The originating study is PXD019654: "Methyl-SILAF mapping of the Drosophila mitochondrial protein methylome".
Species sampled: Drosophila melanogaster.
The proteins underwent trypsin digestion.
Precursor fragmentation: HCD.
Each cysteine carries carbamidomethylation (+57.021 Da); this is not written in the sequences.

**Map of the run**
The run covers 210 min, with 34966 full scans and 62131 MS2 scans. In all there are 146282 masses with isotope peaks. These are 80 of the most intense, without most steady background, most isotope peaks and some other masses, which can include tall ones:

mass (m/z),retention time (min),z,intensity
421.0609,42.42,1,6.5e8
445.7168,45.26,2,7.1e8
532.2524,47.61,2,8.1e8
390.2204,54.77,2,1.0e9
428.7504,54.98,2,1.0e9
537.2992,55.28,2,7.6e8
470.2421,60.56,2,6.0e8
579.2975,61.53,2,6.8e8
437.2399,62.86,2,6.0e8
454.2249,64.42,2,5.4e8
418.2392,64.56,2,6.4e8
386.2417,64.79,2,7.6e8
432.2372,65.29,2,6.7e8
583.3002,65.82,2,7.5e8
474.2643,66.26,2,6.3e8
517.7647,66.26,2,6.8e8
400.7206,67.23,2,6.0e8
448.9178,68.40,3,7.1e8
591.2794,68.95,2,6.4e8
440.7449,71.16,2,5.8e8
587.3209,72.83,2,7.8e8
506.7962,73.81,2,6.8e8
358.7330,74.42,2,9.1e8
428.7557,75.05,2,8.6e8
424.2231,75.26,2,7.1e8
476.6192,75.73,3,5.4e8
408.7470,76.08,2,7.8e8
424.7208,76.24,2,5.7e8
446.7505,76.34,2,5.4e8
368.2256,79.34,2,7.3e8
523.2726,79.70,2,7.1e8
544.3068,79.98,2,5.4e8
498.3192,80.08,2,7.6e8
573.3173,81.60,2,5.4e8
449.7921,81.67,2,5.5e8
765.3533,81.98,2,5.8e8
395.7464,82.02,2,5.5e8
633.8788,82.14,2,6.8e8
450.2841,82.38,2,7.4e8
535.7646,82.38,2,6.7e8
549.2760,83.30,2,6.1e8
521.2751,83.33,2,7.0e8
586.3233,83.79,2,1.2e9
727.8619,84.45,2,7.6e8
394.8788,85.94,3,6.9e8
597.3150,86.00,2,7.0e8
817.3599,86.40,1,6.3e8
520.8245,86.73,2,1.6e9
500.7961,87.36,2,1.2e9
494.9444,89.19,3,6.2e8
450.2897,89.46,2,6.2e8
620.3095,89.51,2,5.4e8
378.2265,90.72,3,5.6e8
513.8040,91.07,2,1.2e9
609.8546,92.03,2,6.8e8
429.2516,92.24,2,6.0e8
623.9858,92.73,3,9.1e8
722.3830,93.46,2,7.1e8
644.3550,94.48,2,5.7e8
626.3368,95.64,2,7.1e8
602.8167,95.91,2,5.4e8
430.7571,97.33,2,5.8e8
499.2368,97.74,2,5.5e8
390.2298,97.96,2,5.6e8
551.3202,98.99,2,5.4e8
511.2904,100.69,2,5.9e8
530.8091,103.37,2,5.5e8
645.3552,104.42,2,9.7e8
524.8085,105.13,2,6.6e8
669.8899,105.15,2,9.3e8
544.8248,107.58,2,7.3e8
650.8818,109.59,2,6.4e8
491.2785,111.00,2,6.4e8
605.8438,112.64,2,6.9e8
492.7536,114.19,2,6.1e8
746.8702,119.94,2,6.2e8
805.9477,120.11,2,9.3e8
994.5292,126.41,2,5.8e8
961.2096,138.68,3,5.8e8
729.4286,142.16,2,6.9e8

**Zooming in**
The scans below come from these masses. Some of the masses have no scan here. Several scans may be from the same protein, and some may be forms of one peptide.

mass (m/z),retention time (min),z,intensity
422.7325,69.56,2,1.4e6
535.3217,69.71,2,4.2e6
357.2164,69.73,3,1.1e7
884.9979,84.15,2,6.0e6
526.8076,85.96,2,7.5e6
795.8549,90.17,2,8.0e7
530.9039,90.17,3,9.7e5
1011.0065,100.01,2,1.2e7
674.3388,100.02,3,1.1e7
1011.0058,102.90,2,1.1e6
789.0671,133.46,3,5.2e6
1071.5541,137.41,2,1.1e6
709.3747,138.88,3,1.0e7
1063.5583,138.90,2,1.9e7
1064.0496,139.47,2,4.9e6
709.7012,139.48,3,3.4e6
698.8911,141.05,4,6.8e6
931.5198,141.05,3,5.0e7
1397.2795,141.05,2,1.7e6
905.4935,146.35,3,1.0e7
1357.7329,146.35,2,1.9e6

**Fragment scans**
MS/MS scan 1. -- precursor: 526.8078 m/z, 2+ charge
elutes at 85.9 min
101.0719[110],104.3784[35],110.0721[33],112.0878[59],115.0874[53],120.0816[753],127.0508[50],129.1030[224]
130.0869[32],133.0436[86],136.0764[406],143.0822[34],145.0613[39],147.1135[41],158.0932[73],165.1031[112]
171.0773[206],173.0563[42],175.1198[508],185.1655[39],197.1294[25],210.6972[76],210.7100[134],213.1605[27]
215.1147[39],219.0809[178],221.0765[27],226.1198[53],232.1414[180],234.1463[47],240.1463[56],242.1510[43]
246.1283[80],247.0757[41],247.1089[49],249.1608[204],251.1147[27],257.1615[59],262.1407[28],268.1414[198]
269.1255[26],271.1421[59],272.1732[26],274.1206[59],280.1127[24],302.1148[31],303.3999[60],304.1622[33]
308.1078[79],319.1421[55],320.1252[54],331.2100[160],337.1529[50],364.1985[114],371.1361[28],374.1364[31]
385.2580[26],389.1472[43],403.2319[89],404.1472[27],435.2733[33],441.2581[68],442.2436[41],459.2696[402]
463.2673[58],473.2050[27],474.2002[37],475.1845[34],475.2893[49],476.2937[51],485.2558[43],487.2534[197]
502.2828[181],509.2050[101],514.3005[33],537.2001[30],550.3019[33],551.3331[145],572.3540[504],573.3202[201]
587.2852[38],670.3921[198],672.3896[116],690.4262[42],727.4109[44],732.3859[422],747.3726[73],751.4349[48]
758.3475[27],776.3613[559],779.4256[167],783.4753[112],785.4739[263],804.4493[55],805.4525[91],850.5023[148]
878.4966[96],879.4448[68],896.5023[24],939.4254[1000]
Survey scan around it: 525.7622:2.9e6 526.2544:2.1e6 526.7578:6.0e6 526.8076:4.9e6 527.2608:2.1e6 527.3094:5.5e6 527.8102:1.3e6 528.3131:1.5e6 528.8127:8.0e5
Fragment matches: y1 +R 175.1198 | y4 +PMV 502.2828 | y5 +A 573.3202 | y6 +V 672.3896 | y7 +L 785.4739 | b2 +[Gln->pyro-Glu]-QR 268.1414 | b5 +LVA 551.3331 | b7 +PM 779.4256 | b8 +V 878.4966 | y1-NH3 158.0932 | y2-NH3 257.1615 | y4-NH3 485.2558 | b2-NH3 251.1147 | b3-NH3 364.1985 | b4-NH3 463.2673 | a2 240.1463 | a7 751.4349 | a8 850.5023 | imm(Q) 101.0719 | imm(R-NH3) 112.0878
Matches:
#1 [Gln->pyro-Glu]-QRLVAPMVR 0.99
Source protein: NADH-ubiquinone oxidoreductase 75 kDa subunit, mitochondrial (ND-75, Q94511)
Likely co-fragmented peptide: GDFCIQVGR/2 at m/z 526.26, with b2 173.0563 | y2 232.1414 | b3 320.1252 | y3 331.2100 | y4 459.2696 | y5 572.3540 | y6 732.3859

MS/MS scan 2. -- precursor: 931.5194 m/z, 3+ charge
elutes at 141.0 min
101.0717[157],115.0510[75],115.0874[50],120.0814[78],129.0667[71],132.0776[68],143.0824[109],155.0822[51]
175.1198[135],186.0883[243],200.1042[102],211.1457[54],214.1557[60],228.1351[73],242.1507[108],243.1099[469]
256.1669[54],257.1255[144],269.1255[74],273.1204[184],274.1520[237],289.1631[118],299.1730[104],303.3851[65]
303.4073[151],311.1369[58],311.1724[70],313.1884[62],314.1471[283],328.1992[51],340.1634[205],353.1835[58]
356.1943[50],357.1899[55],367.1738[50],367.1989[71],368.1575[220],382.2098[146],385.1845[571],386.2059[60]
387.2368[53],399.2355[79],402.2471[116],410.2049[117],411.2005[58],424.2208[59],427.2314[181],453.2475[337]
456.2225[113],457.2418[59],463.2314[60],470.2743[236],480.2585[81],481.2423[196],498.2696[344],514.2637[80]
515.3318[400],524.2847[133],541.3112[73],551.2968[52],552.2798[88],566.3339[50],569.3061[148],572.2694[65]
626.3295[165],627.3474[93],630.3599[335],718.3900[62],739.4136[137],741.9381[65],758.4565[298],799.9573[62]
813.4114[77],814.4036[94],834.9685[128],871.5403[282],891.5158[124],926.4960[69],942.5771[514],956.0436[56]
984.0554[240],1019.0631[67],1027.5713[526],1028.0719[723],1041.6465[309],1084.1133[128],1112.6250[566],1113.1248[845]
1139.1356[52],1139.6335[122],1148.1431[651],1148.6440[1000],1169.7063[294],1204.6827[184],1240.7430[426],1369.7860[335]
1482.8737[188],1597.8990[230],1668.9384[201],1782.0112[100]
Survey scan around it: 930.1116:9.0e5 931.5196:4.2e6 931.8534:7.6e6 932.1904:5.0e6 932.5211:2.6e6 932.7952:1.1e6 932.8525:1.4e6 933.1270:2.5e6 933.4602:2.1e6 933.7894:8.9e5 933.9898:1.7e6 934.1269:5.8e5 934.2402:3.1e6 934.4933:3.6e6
Fragment matches: y1 +R 175.1198 | y2 +N 289.1631 | y3 +L 402.2471 | y4 +L 515.3318 | y5 +D 630.3599 | y6 +K 758.4565 | y7 +L 871.5403 | y8 +A 942.5771 | y9 +V 1041.6465 | y10 +Q 1169.7063 | y11 +A 1240.7430 | y12 +E 1369.7860 | y13 +L 1482.8737 | y13²⁺ 741.9381 | y14 +D 1597.8990 | y15 +A 1668.9384 | y15²⁺ 834.9685 | y16 +L 1782.0112 | y16²⁺ 891.5158 | y18²⁺ +GQ 984.0554 | y19²⁺ +S 1027.5713 | y20²⁺ +I 1084.1133 | y21²⁺ +G 1112.6250 | y22²⁺ +A 1148.1431 | y23²⁺ +I 1204.6827 | b2 +AA 143.0824 | b3 +G 200.1042 | b4 +G 257.1255 | b5 +Q 385.1845 | b6 +I 498.2696 | b7 +A 569.3061 | b8 +G 626.3295 | b9 +I 739.4136 | y19-NH3²⁺ 1019.0631 | y22-H2O²⁺ 1139.1356 | y22-NH3²⁺ 1139.6335 | b5-H2O 367.1738 | b5-NH3 368.1575 | b6-H2O 480.2585 | b6-NH3 481.2423 | b7-H2O 551.2968 | b7-NH3 552.2798 | a2 115.0874 | a5 357.1899 | a6 470.2743 | a7 541.3112 | internal-GG 115.0510 | internal-AG 129.0667 | internal-GQ 186.0883 | internal-QI-CO 214.1557 | internal-QV 228.1351 | internal-QI 242.1507 | internal-GGQ 243.1099 | internal-SGQ 273.1204 | internal-GQI 299.1730 | internal-QIA 313.1884 | internal-AGGQ 314.1471 | internal-GGQI 356.1943 | internal-ISGQ 386.2059 | imm(Q) 101.0717 | y19²⁺ iso1 1028.0719 | y21²⁺ iso1 1113.1248 | y22²⁺ iso1 1148.6440
Matches:
#1 AAGGQIAGISGQLADLEAQVALKDLLNR 0.99
Source protein: NADH-ubiquinone oxidoreductase 75 kDa subunit, mitochondrial (ND-75, Q94511)

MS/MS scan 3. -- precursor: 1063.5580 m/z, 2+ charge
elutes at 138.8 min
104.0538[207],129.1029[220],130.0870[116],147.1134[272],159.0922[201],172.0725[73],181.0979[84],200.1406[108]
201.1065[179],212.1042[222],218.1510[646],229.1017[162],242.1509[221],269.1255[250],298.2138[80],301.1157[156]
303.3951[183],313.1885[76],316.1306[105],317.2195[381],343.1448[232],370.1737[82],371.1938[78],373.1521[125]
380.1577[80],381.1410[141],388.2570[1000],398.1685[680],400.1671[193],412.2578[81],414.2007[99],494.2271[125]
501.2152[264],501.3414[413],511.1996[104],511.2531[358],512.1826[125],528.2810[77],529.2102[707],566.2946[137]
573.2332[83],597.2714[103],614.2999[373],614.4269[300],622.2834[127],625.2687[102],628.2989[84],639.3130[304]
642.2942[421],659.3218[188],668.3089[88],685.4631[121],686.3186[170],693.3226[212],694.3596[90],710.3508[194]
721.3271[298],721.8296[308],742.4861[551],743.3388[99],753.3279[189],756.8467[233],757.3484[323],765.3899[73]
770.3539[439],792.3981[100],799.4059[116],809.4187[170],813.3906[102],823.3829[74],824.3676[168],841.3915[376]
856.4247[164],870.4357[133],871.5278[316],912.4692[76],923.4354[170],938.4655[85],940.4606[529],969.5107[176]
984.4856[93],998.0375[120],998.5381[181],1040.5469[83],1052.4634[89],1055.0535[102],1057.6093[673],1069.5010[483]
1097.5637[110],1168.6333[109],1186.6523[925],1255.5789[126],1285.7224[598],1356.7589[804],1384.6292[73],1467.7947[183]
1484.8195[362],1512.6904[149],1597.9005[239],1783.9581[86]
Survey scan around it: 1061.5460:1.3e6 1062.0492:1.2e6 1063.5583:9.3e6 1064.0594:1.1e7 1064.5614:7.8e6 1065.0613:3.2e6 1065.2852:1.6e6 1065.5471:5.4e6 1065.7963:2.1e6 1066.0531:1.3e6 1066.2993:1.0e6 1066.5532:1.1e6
Fragment matches: y1 +K 147.1134 | y2 +A 218.1510 | y3 +V 317.2195 | y4 +A 388.2570 | y5 +I 501.3414 | y6 +L 614.4269 | y7 +A 685.4631 | y8 +G 742.4861 | y9 +E 871.5278 | y10 +W 1057.6093 | y11 +E 1186.6523 | y12 +V 1285.7224 | y13 +A 1356.7589 | y14 +Q 1484.8195 | y15 +L 1597.9005 | y17 +GE 1783.9581 | y19²⁺ +PN 998.0375 | b2 +MP 229.1017 | b3 +N 343.1448 | b4 +G 400.1671 | b5 +E 529.2102 | b6 +L 642.2942 | b7 +Q 770.3539 | b8 +A 841.3915 | b9 +V 940.4606 | b10 +E 1069.5010 | b11 +W 1255.5789 | b12 +E 1384.6292 | b14 +GA 1512.6904 | y1-H2O 129.1029 | y1-NH3 130.0870 | y2-H2O 200.1406 | y11-H2O 1168.6333 | y14-NH3 1467.7947 | b5-H2O 511.1996 | b5-NH3 512.1826 | b6-NH3 625.2687 | b7-NH3 753.3279 | b8-H2O 823.3829 | b8-NH3 824.3676 | b9-NH3 923.4354 | a2 201.1065 | a5 501.2152 | a6 614.2999 | a8 813.3906 | a9 912.4692 | internal-NG 172.0725 | internal-PN 212.1042 | internal-LQ 242.1509 | internal-PNG 269.1255 | internal-ALI 298.2138 | internal-NGE 301.1157 | internal-LQA 313.1885 | internal-EW 316.1306 | internal-ELQ 371.1938 | internal-WEG 373.1521 | internal-PNGE 398.1685 | internal-LQAV 412.2578 | internal-NGEL 414.2007 | internal-PNGEL 511.2531 | internal-PNGELQ 639.3130 | imm(M) 104.0538 | imm(W) 159.0922 | y19²⁺ iso1 998.5381
Matches:
#1 MPNGELQAVEWEGALIAVAK 0.99
Source protein: NADH-ubiquinone oxidoreductase 75 kDa subunit, mitochondrial (ND-75, Q94511)

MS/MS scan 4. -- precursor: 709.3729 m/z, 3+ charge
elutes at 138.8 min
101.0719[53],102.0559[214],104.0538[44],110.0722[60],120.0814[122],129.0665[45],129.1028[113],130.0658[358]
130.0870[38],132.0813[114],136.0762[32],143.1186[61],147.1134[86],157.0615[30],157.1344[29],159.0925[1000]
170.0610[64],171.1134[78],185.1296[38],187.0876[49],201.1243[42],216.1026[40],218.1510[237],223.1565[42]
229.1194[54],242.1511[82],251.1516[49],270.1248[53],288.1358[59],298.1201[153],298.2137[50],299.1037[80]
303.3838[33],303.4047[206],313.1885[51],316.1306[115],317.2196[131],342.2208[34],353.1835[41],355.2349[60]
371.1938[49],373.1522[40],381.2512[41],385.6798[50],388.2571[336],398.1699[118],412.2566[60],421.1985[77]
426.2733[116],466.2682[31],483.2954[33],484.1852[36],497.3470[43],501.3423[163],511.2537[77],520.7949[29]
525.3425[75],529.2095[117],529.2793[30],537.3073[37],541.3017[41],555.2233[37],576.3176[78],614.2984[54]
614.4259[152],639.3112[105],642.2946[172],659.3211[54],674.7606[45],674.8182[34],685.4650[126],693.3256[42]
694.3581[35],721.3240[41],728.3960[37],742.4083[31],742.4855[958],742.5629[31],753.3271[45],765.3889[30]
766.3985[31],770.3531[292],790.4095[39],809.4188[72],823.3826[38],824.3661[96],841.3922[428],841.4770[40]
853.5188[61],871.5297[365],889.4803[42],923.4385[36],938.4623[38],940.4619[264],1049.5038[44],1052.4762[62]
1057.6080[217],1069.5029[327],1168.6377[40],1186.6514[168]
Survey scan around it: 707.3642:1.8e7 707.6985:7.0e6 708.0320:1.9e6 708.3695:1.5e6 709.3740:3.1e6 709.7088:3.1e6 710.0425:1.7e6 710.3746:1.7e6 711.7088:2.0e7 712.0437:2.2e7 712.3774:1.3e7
Same neutral mass as scan 3, at another charge and at about the same time. Shared peaks include scan 3's y4, y5, y6, y7, y8, y9, y10 and y11.
Fragment matches: y1 +K 147.1134 | y2 +A 218.1510 | y3 +V 317.2196 | y4 +A 388.2571 | y5 +I 501.3423 | y6 +L 614.4259 | y7 +A 685.4650 | y8 +G 742.4855 | y9 +E 871.5297 | y10 +W 1057.6080 | y11 +E 1186.6514 | b5 529.2095 | b6 +L 642.2946 | b7 +Q 770.3531 | b8 +A 841.3922 | b9 +V 940.4619 | b10 +E 1069.5029 | y1-H2O 129.1028 | y1-NH3 130.0870 | y2-NH3 201.1243 | y9-H2O 853.5188 | y10-NH3²⁺ 520.7949 | y11-H2O 1168.6377 | b7-NH3 753.3271 | b8-H2O 823.3826 | b8-NH3 824.3661 | b9-NH3 923.4385 | b10-NH3 1052.4762 | a6 614.2984 | internal-GA 129.0665 | internal-AV-CO 143.1186 | internal-AL-CO 157.1344 | internal-AV 171.1134 | internal-AL 185.1296 | internal-VE 229.1194 | internal-LQ 242.1511 | internal-EW-CO 288.1358 | internal-EW-H2O 298.1201 | internal-ALI 298.2137 | internal-LQA 313.1885 | internal-EW 316.1306 | internal-ELQ-H2O 353.1835 | internal-GALI 355.2349 | internal-ELQ 371.1938 | internal-WEG 373.1522 | internal-PNGE 398.1699 | internal-LQAV 412.2566 | internal-PNGEL 511.2537 | internal-PNGELQ 639.3112 | imm(Q) 101.0719 | imm(E) 102.0559 | imm(M) 104.0538 | imm(W) 159.0925
Matches:
#1 MPNGELQAVEWEGALIAVAK 0.99
Source protein: NADH-ubiquinone oxidoreductase 75 kDa subunit, mitochondrial (ND-75, Q94511)

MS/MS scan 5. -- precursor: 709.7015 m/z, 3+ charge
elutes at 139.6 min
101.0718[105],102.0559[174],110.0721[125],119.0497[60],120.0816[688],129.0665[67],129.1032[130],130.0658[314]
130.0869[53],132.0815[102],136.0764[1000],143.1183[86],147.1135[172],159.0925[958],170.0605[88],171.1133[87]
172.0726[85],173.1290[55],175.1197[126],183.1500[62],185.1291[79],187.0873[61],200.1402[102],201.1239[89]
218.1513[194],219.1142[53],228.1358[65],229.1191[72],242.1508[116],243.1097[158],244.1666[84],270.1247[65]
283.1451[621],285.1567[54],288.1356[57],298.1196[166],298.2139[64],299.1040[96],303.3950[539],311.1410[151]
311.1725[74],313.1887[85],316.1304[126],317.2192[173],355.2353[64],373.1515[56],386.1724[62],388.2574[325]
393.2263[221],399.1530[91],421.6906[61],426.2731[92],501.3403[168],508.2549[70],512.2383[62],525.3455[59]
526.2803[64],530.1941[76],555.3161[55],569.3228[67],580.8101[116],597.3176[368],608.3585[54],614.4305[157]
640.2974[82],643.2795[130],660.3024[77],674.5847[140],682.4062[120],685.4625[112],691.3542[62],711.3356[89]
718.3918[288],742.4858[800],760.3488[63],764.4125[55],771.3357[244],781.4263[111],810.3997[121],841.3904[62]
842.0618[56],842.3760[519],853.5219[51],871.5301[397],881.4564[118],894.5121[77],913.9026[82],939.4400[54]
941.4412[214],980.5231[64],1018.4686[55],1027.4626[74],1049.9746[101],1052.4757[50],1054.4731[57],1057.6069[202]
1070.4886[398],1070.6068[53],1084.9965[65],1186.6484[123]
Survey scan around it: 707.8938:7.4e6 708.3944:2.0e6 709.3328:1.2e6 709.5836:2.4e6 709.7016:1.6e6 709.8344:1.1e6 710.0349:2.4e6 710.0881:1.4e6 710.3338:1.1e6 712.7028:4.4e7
Relative to scan 3, this peptide measures about 0.98 Da heavier. Recurring here: that scan's y4, y5, y6, y7, y8, y9, y10 and y11. Shifted by that mass: scan 3's b5 to 530.1941, b6 to 643.2795, b7 to 771.3357, b8 to 842.3760, b9 to 941.4412.
Fragment matches: y1 +K 147.1135 | y2 +A 218.1513 | y3 +V 317.2192 | y4 +A 388.2574 | y5 +I 501.3403 | y6 +L 614.4305 | y7 +A 685.4625 | y8 +G 742.4858 | y9 +E 871.5301 | y10 +W 1057.6069 | y11 +E 1186.6484 | b5 530.1941 | b6 +L 643.2795 | b7 +Q 771.3357 | b8 +A 842.3760 | b9 +V 941.4412 | b10 +E 1070.4886 | y1-H2O 129.1032 | y1-NH3 130.0869 | y2-H2O 200.1402 | y2-NH3 201.1239 | y9-H2O 853.5219 | b10-H2O 1052.4757 | a3 316.1304 | internal-GAL 242.1508 | internal-ALI 298.2139 | internal-LQA 313.1887 | internal-GALI 355.2353 | internal-WEG 373.1515 | internal-PN[Deamidated]GE 399.1530 | internal-PN[Deamidated]GEL 512.2383 | internal-PN[Deamidated]GELQ 640.2974 | imm(Q) 101.0718 | imm(E) 102.0559 | imm(W) 159.0925
Matches:
#1 MPN[Deamidated]GELQAVEWEGALIAVAK 0.90
Source protein: NADH-ubiquinone oxidoreductase 75 kDa subunit, mitochondrial (ND-75, Q94511)

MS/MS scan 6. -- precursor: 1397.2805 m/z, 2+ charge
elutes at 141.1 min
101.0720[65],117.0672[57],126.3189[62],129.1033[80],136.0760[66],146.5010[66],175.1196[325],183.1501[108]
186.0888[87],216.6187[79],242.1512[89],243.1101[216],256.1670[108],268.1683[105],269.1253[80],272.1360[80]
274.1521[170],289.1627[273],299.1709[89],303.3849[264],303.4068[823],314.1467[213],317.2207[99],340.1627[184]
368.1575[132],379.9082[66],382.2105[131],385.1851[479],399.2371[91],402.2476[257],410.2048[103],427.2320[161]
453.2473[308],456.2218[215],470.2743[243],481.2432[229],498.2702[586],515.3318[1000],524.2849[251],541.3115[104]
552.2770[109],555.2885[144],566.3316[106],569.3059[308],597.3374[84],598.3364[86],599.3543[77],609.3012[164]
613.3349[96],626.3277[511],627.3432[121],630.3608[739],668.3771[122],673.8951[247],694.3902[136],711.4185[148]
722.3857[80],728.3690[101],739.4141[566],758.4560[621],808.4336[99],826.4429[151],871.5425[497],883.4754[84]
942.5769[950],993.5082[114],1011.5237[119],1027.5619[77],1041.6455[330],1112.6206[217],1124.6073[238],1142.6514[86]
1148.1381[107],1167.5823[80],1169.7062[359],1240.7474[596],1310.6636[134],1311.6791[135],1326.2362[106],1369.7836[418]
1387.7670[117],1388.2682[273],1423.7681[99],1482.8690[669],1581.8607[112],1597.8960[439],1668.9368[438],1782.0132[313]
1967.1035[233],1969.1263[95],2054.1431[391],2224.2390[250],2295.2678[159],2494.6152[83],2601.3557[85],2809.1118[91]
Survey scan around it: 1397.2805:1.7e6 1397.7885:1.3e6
Fragment matches: y1 +R 175.1196 | y2 +N 289.1627 | y3 +L 402.2476 | y4 +L 515.3318 | y5 +D 630.3608 | y6 +K 758.4560 | y7 +L 871.5425 | y8 +A 942.5769 | y9 +V 1041.6455 | y10 +Q 1169.7062 | y11 +A 1240.7474 | y12 +E 1369.7836 | y13 +L 1482.8690 | y14 +D 1597.8960 | y15 +A 1668.9368 | y16 +L 1782.0132 | y18 +GQ 1967.1035 | y19 +S 2054.1431 | y19²⁺ 1027.5619 | y21 +GI 2224.2390 | y21²⁺ 1112.6206 | y22 +A 2295.2678 | y22²⁺ 1148.1381 | b5 385.1851 | b6 +I 498.2702 | b7 +A 569.3059 | b8 +G 626.3277 | b9 +I 739.4141 | b10 +S 826.4429 | b11 +G 883.4754 | b12 +Q 1011.5237 | b13 +L 1124.6073 | b15 +AD 1310.6636 | b16 +L 1423.7681 | y2-NH3 272.1360 | y5-NH3 613.3349 | b5-NH3 368.1575 | b6-NH3 481.2432 | b7-NH3 552.2770 | b8-NH3 609.3012 | b9-NH3 722.3857 | b10-H2O 808.4336 | b12-H2O 993.5082 | a6 470.2743 | a7 541.3115 | a8 598.3364 | a9 711.4185 | p-H2O²⁺ 1387.7670 | p-NH3²⁺ 1388.2682 | internal-GQ 186.0888 | internal-QI 242.1512 | internal-GGQ 243.1101 | internal-GQI 299.1709 | internal-AGGQ 314.1467 | imm(Q) 101.0720
Matches:
#1 AAGGQIAGISGQLADLEAQVALKDLLNR as its M+1 isotope 0.99
Source protein: NADH-ubiquinone oxidoreductase 75 kDa subunit, mitochondrial (ND-75, Q94511)

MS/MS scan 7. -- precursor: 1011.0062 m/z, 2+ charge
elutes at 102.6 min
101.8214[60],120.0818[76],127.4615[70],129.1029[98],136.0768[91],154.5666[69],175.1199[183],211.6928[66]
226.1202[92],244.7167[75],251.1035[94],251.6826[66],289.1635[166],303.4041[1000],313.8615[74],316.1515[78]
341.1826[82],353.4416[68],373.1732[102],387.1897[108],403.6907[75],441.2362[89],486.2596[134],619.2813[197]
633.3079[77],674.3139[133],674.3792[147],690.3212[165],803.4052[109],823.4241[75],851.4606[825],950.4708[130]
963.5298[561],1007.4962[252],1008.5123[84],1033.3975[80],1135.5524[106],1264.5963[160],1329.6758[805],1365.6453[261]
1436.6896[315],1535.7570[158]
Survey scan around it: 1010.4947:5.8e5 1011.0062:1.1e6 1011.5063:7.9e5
Fragment matches: y1 +R 175.1199 | y2 +N 289.1635 | y6 619.2813 | y7 +A 690.3212 | y8 +I 803.4052 | y9 +F 950.4708 | y10 +G 1007.4962 | y11 +Q 1135.5524 | y12 +E 1264.5963 | y13 +T 1365.6453 | y14 +A 1436.6896 | y15 +V 1535.7570 | b4 387.1897 | b5 +V 486.2596 | y13-H2O²⁺ 674.3139 | internal-SEV 316.1515 | internal-GSEV 373.1732 | imm(F) 120.0818
Matches:
#1 LGSEVVATEQGFIAGGTDNR 0.99
Source protein: NADH-ubiquinone oxidoreductase 75 kDa subunit, mitochondrial (ND-75, Q94511)

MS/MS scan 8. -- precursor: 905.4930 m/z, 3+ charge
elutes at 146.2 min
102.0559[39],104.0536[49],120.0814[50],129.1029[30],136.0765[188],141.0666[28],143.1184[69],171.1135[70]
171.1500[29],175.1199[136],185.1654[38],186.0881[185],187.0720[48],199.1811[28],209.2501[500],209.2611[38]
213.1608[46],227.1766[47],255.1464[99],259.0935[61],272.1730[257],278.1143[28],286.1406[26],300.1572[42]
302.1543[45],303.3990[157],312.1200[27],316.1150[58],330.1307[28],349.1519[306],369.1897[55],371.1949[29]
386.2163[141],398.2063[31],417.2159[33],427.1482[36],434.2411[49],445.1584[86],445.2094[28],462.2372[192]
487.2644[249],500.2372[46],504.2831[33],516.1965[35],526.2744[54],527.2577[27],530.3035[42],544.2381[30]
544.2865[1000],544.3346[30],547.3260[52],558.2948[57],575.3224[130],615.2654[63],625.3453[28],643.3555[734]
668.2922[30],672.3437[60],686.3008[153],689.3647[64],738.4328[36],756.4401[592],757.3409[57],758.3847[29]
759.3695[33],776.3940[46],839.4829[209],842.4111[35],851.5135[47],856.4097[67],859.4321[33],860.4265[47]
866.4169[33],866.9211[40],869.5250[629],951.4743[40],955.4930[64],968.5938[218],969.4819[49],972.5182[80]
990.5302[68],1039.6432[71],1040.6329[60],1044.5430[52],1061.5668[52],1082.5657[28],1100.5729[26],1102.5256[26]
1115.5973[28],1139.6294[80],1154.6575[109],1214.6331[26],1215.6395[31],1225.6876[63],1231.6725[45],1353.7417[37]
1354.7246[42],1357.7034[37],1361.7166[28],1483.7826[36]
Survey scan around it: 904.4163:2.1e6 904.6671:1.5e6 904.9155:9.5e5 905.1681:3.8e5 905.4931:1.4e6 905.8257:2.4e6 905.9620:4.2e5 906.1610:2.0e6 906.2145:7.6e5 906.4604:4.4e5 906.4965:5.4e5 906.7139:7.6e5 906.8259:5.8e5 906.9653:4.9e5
Fragment matches: y1 +R 175.1199 | y2 +P 272.1730 | y3 +N 386.2163 | y4 +T 487.2644 | y5 +G 544.2865 | y6 +V 643.3555 | y7 +L 756.4401 | y8 +L 869.5250 | y9 +V 968.5938 | y11 +DA 1154.6575 | y12 +A 1225.6876 | y14 +EE 1483.7826 | b2 +AN 186.0881 | b3 +Y 349.1519 | b4 +L 462.2372 | b5 +L 575.3224 | b6 +N 689.3647 | b7 +S 776.3940 | b9 +TI 990.5302 | b10 +A 1061.5668 | b12 +GL 1231.6725 | y2-NH3 255.1464 | y3-NH3 369.1897 | y5-H2O 526.2744 | y5-NH3 527.2577 | y6-H2O 625.3453 | y7-H2O 738.4328 | y8-H2O 851.5135 | b4-NH3 445.2094 | b5-NH3 558.2948 | b6-NH3 672.3437 | b7-H2O 758.3847 | b7-NH3 759.3695 | b8-H2O 859.4321 | b8-NH3 860.4265 | b9-H2O 972.5182 | b10-NH3 1044.5430 | b11-H2O 1100.5729 | a4 434.2411 | a5 547.3260 | internal-GL-CO 143.1184 | internal-GL 171.1135 | internal-VL-CO 185.1654 | internal-AD 187.0720 | internal-LL-CO 199.1811 | internal-VL 213.1608 | internal-LL 227.1766 | internal-EE 259.0935 | internal-NY 278.1143 | internal-DAV 286.1406 | internal-GLE 300.1572 | internal-EEA-H2O 312.1200 | internal-EAD 316.1150 | internal-EEA 330.1307 | internal-AGLE 371.1949 | internal-EEAD 445.1584 | internal-NYLL 504.2831 | imm(E) 102.0559 | imm(Y) 136.0765
Matches:
#1 ANYLLNSTIAGLEEADAVLLVGTNPR 0.90
Source protein: NADH-ubiquinone oxidoreductase 75 kDa subunit, mitochondrial (ND-75, Q94511)

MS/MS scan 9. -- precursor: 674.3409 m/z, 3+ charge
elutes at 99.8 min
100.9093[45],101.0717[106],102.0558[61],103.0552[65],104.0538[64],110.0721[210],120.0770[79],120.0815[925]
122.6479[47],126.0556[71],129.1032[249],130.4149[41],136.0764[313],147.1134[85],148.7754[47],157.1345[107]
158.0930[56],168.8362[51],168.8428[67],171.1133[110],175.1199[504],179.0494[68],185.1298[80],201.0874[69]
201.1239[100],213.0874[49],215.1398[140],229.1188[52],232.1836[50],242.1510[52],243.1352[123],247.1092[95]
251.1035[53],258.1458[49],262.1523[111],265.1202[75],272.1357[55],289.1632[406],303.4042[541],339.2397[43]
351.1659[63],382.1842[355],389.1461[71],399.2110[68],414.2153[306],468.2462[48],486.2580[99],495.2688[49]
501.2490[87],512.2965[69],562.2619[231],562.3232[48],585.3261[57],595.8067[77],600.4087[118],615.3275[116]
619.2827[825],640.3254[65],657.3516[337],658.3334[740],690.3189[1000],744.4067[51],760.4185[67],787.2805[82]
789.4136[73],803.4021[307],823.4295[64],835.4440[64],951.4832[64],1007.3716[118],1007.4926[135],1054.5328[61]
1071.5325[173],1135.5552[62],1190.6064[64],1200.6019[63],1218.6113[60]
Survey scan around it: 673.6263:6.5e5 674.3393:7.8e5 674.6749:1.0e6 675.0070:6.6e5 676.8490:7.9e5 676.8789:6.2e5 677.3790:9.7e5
The same neutral mass as scan 7, in a different charge state, but 3 min earlier. Recurring here: that scan's b5, y1, y2, y6, y7, y8, y10 and y11.
Fragment matches: y1 +R 175.1199 | y2 +N 289.1632 | y5 +GTD 562.2619 | y6 +G 619.2827 | y7 +A 690.3189 | y8 +I 803.4021 | y10 +GF 1007.4926 | y11 +Q 1135.5552 | b2 +LG 171.1133 | b3 +S 258.1458 | b5 +EV 486.2580 | b6 +V 585.3261 | b11 1071.5325 | b12 +F 1218.6113 | y1-NH3 158.0930 | y2-NH3 272.1357 | b5-H2O 468.2462 | b12-H2O 1200.6019 | a12 1190.6064 | internal-IA-CO 157.1345 | internal-IA 185.1298 | internal-EV-CO 201.1239 | internal-EV 229.1188 | internal-IAG 242.1510 | imm(Q) 101.0717 | imm(E) 102.0558 | imm(F) 120.0815
Matches:
#1 LGSEVVATEQGFIAGGTDNR 0.99
Source protein: NADH-ubiquinone oxidoreductase 75 kDa subunit, mitochondrial (ND-75, Q94511)

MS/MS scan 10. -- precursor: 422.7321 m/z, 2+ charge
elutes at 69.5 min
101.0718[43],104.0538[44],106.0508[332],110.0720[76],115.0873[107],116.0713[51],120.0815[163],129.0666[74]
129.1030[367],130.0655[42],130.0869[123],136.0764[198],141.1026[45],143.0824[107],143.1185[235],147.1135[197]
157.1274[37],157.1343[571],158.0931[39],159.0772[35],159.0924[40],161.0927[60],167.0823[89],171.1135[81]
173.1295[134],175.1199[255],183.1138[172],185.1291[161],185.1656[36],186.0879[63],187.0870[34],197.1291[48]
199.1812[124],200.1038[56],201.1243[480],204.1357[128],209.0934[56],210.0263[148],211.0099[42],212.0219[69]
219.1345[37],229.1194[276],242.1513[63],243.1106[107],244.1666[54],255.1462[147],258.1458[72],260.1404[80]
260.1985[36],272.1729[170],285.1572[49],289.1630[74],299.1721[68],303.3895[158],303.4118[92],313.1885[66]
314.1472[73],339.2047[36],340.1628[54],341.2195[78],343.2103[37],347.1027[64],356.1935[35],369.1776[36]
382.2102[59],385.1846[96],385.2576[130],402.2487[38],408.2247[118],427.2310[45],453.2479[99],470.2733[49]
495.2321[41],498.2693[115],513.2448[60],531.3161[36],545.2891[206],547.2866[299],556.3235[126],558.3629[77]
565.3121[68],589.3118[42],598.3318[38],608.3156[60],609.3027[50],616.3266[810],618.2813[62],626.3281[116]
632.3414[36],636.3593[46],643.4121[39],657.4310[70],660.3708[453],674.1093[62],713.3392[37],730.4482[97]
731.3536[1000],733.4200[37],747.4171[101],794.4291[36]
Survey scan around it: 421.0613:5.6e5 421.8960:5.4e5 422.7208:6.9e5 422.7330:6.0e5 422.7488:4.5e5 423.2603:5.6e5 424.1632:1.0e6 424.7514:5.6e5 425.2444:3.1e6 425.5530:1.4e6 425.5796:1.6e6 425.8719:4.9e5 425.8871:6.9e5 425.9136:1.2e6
Compared with scan 2, this peptide measures about 1948.09 Da lighter. Shared peaks include that scan's b2, b3, b5, b6 and b8.
Fragment matches: y1 +S 106.0508 | y2 +I 219.1345 | b2 +AA 143.0824 | b3 +G 200.1038 | b5 +GQ 385.1846 | b6 +I 498.2693 | b8 +AG 626.3281 | y2-H2O 201.1243 | y3-H2O 258.1458 | b8-H2O 608.3156 | b8-NH3 609.3027 | a2 115.0873 | a6 470.2733 | a8 598.3318 | imm(Q) 101.0718
Matches:
#1 AAGGQIAGIS 0.75
Source protein: NADH-ubiquinone oxidoreductase 75 kDa subunit, mitochondrial (ND-75, Q94511), if the peptide is right

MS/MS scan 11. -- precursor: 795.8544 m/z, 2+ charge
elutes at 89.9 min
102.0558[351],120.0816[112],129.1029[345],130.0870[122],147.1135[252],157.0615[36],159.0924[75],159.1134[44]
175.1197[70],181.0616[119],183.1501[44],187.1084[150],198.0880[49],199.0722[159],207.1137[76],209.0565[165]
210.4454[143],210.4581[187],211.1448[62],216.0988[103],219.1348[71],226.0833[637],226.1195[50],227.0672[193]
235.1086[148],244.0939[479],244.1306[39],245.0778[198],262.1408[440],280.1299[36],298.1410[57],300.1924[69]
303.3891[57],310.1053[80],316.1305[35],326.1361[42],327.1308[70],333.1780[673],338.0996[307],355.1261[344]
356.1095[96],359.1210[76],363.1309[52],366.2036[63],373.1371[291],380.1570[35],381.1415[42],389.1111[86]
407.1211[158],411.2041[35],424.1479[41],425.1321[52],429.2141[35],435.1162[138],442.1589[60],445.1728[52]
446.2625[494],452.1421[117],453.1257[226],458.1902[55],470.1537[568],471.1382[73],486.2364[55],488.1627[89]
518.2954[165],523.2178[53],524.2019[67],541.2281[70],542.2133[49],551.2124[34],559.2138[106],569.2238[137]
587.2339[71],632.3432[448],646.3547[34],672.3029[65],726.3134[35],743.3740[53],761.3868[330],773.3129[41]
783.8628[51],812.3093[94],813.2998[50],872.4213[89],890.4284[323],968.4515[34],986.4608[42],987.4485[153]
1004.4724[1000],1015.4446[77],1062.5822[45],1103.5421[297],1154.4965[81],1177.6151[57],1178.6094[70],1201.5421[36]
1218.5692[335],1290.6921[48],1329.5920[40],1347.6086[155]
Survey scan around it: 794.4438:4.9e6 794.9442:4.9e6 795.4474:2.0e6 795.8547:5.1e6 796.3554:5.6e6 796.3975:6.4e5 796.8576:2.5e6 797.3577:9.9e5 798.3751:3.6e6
Fragment matches: y1 +K 147.1135 | y2 +D 262.1408 | y3 +A 333.1780 | y4 +L 446.2625 | y5 +W 632.3432 | y6 +E 761.3868 | y7 +E 890.4284 | y8 +N 1004.4724 | y9 +V 1103.5421 | y10 +D 1218.5692 | y11 +E 1347.6086 | b2 +EN 244.0939 | b3 +E 373.1371 | b4 +D 488.1627 | b5 +V 587.2339 | y1-H2O 129.1029 | y1-NH3 130.0870 | y2-H2O 244.1306 | y6-H2O 743.3740 | y7-H2O 872.4213 | y8-H2O 986.4608 | y8-NH3 987.4485 | y10-NH3 1201.5421 | y11-H2O 1329.5920 | b2-H2O 226.0833 | b2-NH3 227.0672 | b3-H2O 355.1261 | b3-NH3 356.1095 | b4-H2O 470.1537 | b4-NH3 471.1382 | b5-H2O 569.2238 | b7-H2O 812.3093 | b7-NH3 813.2998 | a1 102.0558 | a2 216.0988 | internal-ED 245.0778 | internal-EW 316.1305 | internal-NED 359.1210 | internal-EWL-H2O 411.2041 | internal-EWL 429.2141 | internal-EEW 445.1728 | internal-NEDV 458.1902 | internal-WLAD 486.2364 | internal-NEEW 559.2138 | imm(W) 159.0924
Matches:
#1 ENEDVNEEWLADK 0.99
Source protein: NADH-ubiquinone oxidoreductase 75 kDa subunit, mitochondrial (ND-75, Q94511)

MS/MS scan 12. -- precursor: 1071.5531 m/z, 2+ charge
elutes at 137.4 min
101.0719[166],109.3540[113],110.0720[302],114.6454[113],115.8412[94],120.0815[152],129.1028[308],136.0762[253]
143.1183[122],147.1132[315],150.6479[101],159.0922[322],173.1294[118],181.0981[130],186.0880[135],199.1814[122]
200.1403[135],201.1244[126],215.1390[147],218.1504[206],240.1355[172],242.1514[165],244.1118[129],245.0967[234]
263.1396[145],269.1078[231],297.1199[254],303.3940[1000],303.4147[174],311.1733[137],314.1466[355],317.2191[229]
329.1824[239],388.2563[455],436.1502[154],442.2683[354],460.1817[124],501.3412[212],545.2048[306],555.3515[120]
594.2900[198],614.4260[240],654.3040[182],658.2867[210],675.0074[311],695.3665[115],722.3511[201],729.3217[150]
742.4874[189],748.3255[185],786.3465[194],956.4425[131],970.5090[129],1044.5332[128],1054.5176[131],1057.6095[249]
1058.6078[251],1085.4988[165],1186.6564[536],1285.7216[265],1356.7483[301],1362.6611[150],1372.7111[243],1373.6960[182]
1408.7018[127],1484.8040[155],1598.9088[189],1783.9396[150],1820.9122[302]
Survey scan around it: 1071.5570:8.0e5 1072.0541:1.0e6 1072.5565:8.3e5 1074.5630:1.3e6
Compared with scan 3, this peptide measures about 15.99 Da heavier. The peaks in common include scan 3's y6, y8, y10, y11, y12, y13, y14 and y17. Moved by the same mass: that scan's b2 to 245.0967, b5 to 545.2048, b6 to 658.2867, b7 to 786.3465, b9 to 956.4425.
Fragment matches: y1 +K 147.1132 | y2 +A 218.1504 | y3 +V 317.2191 | y4 +A 388.2563 | y5 +I 501.3412 | y6 +L 614.4260 | y8 +GA 742.4874 | y10 +WE 1057.6095 | y11 +E 1186.6564 | y12 +V 1285.7216 | y13 +A 1356.7483 | y14 +Q 1484.8040 | y17 +GEL 1783.9396 | b2 +M[Oxidation]P 245.0967 | b5 +NGE 545.2048 | b6 +L 658.2867 | b7 +Q 786.3465 | b9 +AV 956.4425 | b10 +E 1085.4988 | y1-H2O 129.1028 | y2-H2O 200.1403 | y2-NH3 201.1244 | b2-CH4SO 181.0981 | b6-CH4SO 594.2900 | b7-CH4SO 722.3511 | internal-GAL 242.1514 | imm(Q) 101.0719 | imm(W) 159.0922 | y10 iso1 1058.6078
Matches:
#1 M[Oxidation]PNGELQAVEWEGALIAVAK 0.99
Source protein: NADH-ubiquinone oxidoreductase 75 kDa subunit, mitochondrial (ND-75, Q94511)

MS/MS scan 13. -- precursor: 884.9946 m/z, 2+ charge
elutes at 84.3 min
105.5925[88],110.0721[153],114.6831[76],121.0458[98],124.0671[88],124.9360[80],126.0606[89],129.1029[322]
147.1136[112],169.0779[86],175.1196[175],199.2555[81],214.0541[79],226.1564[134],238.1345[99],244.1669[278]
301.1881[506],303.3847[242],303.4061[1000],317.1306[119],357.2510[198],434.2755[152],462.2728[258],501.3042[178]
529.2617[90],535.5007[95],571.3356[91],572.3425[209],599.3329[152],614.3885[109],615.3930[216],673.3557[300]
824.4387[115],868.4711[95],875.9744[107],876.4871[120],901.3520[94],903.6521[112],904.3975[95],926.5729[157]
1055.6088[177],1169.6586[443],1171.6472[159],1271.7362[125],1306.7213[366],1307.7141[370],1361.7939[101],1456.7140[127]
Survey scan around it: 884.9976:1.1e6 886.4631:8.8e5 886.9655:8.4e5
Fragment matches: y1 +K 147.1136 | y2 +P 244.1669 | y3 +G 301.1881 | y5 +SI 501.3042 | y6 +A 572.3425 | y9 +LQI 926.5729 | y10 +E 1055.6088 | y11 +N 1169.6586 | y12 +H 1306.7213 | b4 462.2728 | b5 +H 599.3329 | y1-H2O 129.1029 | y2-H2O 226.1564 | a4 434.2755 | a5 571.3356 | p-NH3²⁺ 875.9744 | imm(H) 110.0721 | y12 iso1 1307.7141
Matches:
#1 KAYVHNELQIASIGPK as its M+1 isotope 0.99
Source protein: NADH-ubiquinone oxidoreductase 75 kDa subunit, mitochondrial (ND-75, Q94511)

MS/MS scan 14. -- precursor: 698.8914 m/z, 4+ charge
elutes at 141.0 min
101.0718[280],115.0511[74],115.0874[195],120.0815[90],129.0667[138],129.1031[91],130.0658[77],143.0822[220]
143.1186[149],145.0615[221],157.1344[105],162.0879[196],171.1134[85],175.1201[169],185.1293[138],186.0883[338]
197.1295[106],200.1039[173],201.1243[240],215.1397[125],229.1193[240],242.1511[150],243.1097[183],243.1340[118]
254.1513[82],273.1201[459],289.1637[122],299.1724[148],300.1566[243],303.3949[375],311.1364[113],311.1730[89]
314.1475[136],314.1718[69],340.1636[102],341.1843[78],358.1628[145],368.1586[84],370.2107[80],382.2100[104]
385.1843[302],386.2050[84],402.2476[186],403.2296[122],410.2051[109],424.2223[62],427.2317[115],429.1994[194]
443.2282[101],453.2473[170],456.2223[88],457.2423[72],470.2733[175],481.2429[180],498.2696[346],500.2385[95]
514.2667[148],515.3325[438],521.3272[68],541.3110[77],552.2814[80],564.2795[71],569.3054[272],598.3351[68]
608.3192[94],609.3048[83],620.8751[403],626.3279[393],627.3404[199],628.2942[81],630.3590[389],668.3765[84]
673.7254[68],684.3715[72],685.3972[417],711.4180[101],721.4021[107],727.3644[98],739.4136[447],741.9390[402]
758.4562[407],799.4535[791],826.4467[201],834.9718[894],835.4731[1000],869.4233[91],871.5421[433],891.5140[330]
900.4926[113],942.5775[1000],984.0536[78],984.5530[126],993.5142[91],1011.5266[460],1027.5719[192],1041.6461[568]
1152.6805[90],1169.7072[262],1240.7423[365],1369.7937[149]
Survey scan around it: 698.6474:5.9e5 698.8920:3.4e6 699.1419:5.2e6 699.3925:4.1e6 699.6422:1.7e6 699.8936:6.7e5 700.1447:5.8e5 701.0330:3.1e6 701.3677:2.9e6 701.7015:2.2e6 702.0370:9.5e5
Same neutral mass as scan 2, at another charge and at about the same time. The peaks in common include that scan's y10, y11, y12, y13²⁺, y15²⁺, y16²⁺, y18²⁺ and y19²⁺.
Fragment matches: y1 +R 175.1201 | y2 +N 289.1637 | y3 +L 402.2476 | y4 +L 515.3325 | y5 +D 630.3590 | y6 +K 758.4562 | y7 +L 871.5421 | y8 +A 942.5775 | y9 +V 1041.6461 | y9²⁺ 521.3272 | y10 +Q 1169.7072 | y11 +A 1240.7423 | y11²⁺ 620.8751 | y12 +E 1369.7937 | y12²⁺ 685.3972 | y13²⁺ +L 741.9390 | y14²⁺ +D 799.4535 | y15²⁺ +A 834.9718 | y16²⁺ +L 891.5140 | y18²⁺ +GQ 984.0536 | y19²⁺ +S 1027.5719 | b2 +AA 143.0822 | b3 +G 200.1039 | b5 +GQ 385.1843 | b6 +I 498.2696 | b7 +A 569.3054 | b8 +G 626.3279 | b9 +I 739.4136 | b10 +S 826.4467 | b12 +GQ 1011.5266 | y10-NH3 1152.6805 | b5-NH3 368.1586 | b6-NH3 481.2429 | b7-NH3 552.2814 | b8-H2O 608.3192 | b8-NH3 609.3048 | b9-H2O 721.4021 | b12-H2O 993.5142 | a2 115.0874 | a6 470.2733 | a7 541.3110 | a8 598.3351 | a9 711.4180 | internal-GG 115.0511 | internal-AG 129.0667 | internal-GI-CO 143.1186 | internal-SG 145.0615 | internal-IA-CO 157.1344 | internal-GI 171.1134 | internal-IA 185.1293 | internal-GQ 186.0883 | internal-IS 201.1243 | internal-LE-CO 215.1397 | internal-DL 229.1193 | internal-QI 242.1511 | internal-GGQ 243.1097 | internal-LE 243.1340 | internal-SGQ 273.1201 | internal-GQI 299.1724 | internal-LAD 300.1566 | internal-AGGQ 314.1475 | internal-LEA 314.1718 | internal-DLE 358.1628 | internal-GQIA 370.2107 | internal-ISGQ 386.2050 | internal-ADLE 429.1994 | imm(Q) 101.0718 | y15²⁺ iso1 835.4731 | y18²⁺ iso1 984.5530
Matches:
#1 AAGGQIAGISGQLADLEAQVALKDLLNR 0.99
Source protein: NADH-ubiquinone oxidoreductase 75 kDa subunit, mitochondrial (ND-75, Q94511)

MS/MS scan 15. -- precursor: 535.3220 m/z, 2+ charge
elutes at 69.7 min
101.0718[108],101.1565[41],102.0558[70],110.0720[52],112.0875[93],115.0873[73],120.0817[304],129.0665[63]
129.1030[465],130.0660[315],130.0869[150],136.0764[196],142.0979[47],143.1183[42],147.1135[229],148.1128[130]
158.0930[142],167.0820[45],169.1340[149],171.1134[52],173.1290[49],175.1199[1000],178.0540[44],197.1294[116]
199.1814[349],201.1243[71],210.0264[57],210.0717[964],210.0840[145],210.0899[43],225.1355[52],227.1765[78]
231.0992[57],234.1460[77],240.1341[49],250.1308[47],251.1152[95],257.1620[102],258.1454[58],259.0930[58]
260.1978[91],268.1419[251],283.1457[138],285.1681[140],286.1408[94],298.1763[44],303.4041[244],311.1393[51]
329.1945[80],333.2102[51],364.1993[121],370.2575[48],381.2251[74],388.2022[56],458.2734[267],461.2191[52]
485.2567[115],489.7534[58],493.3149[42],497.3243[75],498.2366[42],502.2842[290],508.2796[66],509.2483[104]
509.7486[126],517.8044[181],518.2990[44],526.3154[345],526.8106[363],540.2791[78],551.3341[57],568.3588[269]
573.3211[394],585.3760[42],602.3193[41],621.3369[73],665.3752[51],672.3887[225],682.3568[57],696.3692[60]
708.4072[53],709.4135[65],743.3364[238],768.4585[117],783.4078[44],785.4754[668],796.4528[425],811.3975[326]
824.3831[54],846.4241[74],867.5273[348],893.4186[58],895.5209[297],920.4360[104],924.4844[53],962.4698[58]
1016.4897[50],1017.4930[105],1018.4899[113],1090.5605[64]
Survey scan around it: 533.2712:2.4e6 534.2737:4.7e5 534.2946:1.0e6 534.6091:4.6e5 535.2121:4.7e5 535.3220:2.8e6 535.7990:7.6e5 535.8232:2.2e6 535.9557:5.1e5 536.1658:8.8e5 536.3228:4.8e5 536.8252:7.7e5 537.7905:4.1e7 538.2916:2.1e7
Against scan 1, this peptide measures about 17.03 Da heavier. Recurring here: scan 1's y1, y4, y5, y6 and y7. Shifted by that mass: that scan's b2 to 285.1681, b5 to 568.3588, b7 to 796.4528, b8 to 895.5209.
Fragment matches: y1 +R 175.1199 | y4 +PMV 502.2842 | y5 +A 573.3211 | y6 +V 672.3887 | y7 +L 785.4754 | b2 +QR 285.1681 | b4 +LV 497.3243 | b5 +A 568.3588 | b6²⁺ +P 333.2102 | b7 +M 796.4528 | b8 +V 895.5209 | y1-NH3 158.0930 | y2-NH3 257.1620 | y3-NH3 388.2022 | y4-NH3 485.2567 | b2-NH3 268.1419 | b3-NH3 381.2251 | b5-NH3 551.3341 | a1 101.0718 | a3 370.2575 | a7 768.4585 | a8 867.5273 | p-H2O²⁺ 526.3154 | p-NH3²⁺ 526.8106 | imm(R-NH3) 112.0875
Matches:
#1 QRLVAPMVR 0.99
Source protein: NADH-ubiquinone oxidoreductase 75 kDa subunit, mitochondrial (ND-75, Q94511)

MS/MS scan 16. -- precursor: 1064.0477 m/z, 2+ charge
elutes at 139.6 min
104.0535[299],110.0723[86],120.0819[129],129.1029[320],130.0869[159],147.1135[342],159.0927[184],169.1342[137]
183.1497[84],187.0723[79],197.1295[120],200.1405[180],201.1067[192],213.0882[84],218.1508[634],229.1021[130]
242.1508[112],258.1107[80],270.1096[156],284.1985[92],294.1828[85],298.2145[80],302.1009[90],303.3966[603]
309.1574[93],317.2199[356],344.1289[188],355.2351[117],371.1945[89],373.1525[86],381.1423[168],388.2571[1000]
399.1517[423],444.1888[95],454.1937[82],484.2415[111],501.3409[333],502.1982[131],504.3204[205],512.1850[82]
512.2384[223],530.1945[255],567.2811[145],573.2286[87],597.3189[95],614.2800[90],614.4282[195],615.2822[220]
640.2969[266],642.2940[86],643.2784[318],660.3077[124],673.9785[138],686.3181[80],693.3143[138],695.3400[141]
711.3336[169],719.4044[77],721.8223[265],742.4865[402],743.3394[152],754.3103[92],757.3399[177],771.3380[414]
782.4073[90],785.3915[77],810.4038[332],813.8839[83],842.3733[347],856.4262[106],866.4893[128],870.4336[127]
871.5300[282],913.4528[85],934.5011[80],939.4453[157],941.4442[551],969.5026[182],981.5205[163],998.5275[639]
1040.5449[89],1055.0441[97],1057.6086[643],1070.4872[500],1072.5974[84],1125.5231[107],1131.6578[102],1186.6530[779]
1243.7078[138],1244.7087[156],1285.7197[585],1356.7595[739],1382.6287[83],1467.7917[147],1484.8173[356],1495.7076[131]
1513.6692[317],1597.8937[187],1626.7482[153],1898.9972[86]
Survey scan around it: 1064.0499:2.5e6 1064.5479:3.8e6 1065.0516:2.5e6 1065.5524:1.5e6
Same neutral mass as scan 5, in a different charge state and at about the same time. The peaks in common include that scan's y3, y4, y5, y6, y8, y9, y10 and y11.
Fragment matches: y1 +K 147.1135 | y2 +A 218.1508 | y3 +V 317.2199 | y4 +A 388.2571 | y5 +I 501.3409 | y6 +L 614.4282 | y8 +GA 742.4865 | y9 +E 871.5300 | y10 +W 1057.6086 | y11 +E 1186.6530 | y12 +V 1285.7197 | y13 +A 1356.7595 | y14 +Q 1484.8173 | y15 +L 1597.8937 | y18 +N[Deamidated]GE 1898.9972 | y19²⁺ +P 998.5275 | b2 +MP 229.1021 | b3 +N[Deamidated] 344.1289 | b5 +GE 530.1945 | b6 +L 643.2784 | b7 +Q 771.3380 | b8 +A 842.3733 | b9 +V 941.4442 | b10 +E 1070.4872 | b14 1513.6692 | b15 +L 1626.7482 | y1-H2O 129.1029 | y1-NH3 130.0869 | y2-H2O 200.1405 | y14-NH3 1467.7917 | b5-H2O 512.1850 | b7-NH3 754.3103 | a2 201.1067 | a5 502.1982 | a6 615.2822 | a7 743.3394 | a9 913.4528 | p-H2O²⁺ 1055.0441 | internal-GE 187.0723 | internal-PN[Deamidated] 213.0882 | internal-LQ 242.1508 | internal-EGA 258.1107 | internal-PN[Deamidated]G 270.1096 | internal-IAV 284.1985 | internal-ALI 298.2145 | internal-N[Deamidated]GE 302.1009 | internal-GALI 355.2351 | internal-ELQ 371.1945 | internal-WEG 373.1525 | internal-PN[Deamidated]GE 399.1517 | internal-WEGA 444.1888 | internal-PN[Deamidated]GEL 512.2384 | internal-PN[Deamidated]GELQ 640.2969 | imm(M) 104.0535 | imm(W) 159.0927
Matches:
#1 MPN[Deamidated]GELQAVEWEGALIAVAK 0.99
Source protein: NADH-ubiquinone oxidoreductase 75 kDa subunit, mitochondrial (ND-75, Q94511)

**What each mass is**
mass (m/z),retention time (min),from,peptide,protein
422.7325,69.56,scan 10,AAGGQIAGIS (uncertain),"ND-75, if the peptide is right"
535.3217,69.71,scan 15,QRLVAPMVR,ND-75
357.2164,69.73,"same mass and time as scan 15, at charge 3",QRLVAPMVR,ND-75
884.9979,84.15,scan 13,KAYVHNELQIASIGPK as its M+1 isotope,ND-75
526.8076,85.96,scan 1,[Gln->pyro-Glu]-QRLVAPMVR,ND-75
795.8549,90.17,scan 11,ENEDVNEEWLADK,ND-75
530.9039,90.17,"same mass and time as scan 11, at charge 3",ENEDVNEEWLADK,ND-75
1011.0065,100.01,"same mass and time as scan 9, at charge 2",LGSEVVATEQGFIAGGTDNR,ND-75
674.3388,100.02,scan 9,LGSEVVATEQGFIAGGTDNR,ND-75
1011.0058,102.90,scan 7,LGSEVVATEQGFIAGGTDNR,ND-75
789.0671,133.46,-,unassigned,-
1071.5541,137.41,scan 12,M[Oxidation]PNGELQAVEWEGALIAVAK,ND-75
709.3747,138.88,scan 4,MPNGELQAVEWEGALIAVAK,ND-75
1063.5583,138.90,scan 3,MPNGELQAVEWEGALIAVAK,ND-75
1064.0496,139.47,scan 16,MPN[Deamidated]GELQAVEWEGALIAVAK,ND-75
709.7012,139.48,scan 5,MPN[Deamidated]GELQAVEWEGALIAVAK,ND-75
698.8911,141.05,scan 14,AAGGQIAGISGQLADLEAQVALKDLLNR,ND-75
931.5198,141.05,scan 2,AAGGQIAGISGQLADLEAQVALKDLLNR,ND-75
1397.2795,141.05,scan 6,AAGGQIAGISGQLADLEAQVALKDLLNR as its M+1 isotope,ND-75
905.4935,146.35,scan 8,ANYLLNSTIAGLEEADAVLLVGTNPR,ND-75
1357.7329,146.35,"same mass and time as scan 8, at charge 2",ANYLLNSTIAGLEEADAVLLVGTNPR,ND-75

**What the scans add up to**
- Scans 1, 2, 3, 4, 5, 6, 7, 8, 9, 11, 12, 13, 14, 15 and 16: 7 peptides of NADH-ubiquinone oxidoreductase 75 kDa subunit, mitochondrial (ND-75, Q94511). These scans cover residues 291-303, 314-342, 346-419 and 431-446 of its 731 residues. Scan 10 may belong here too.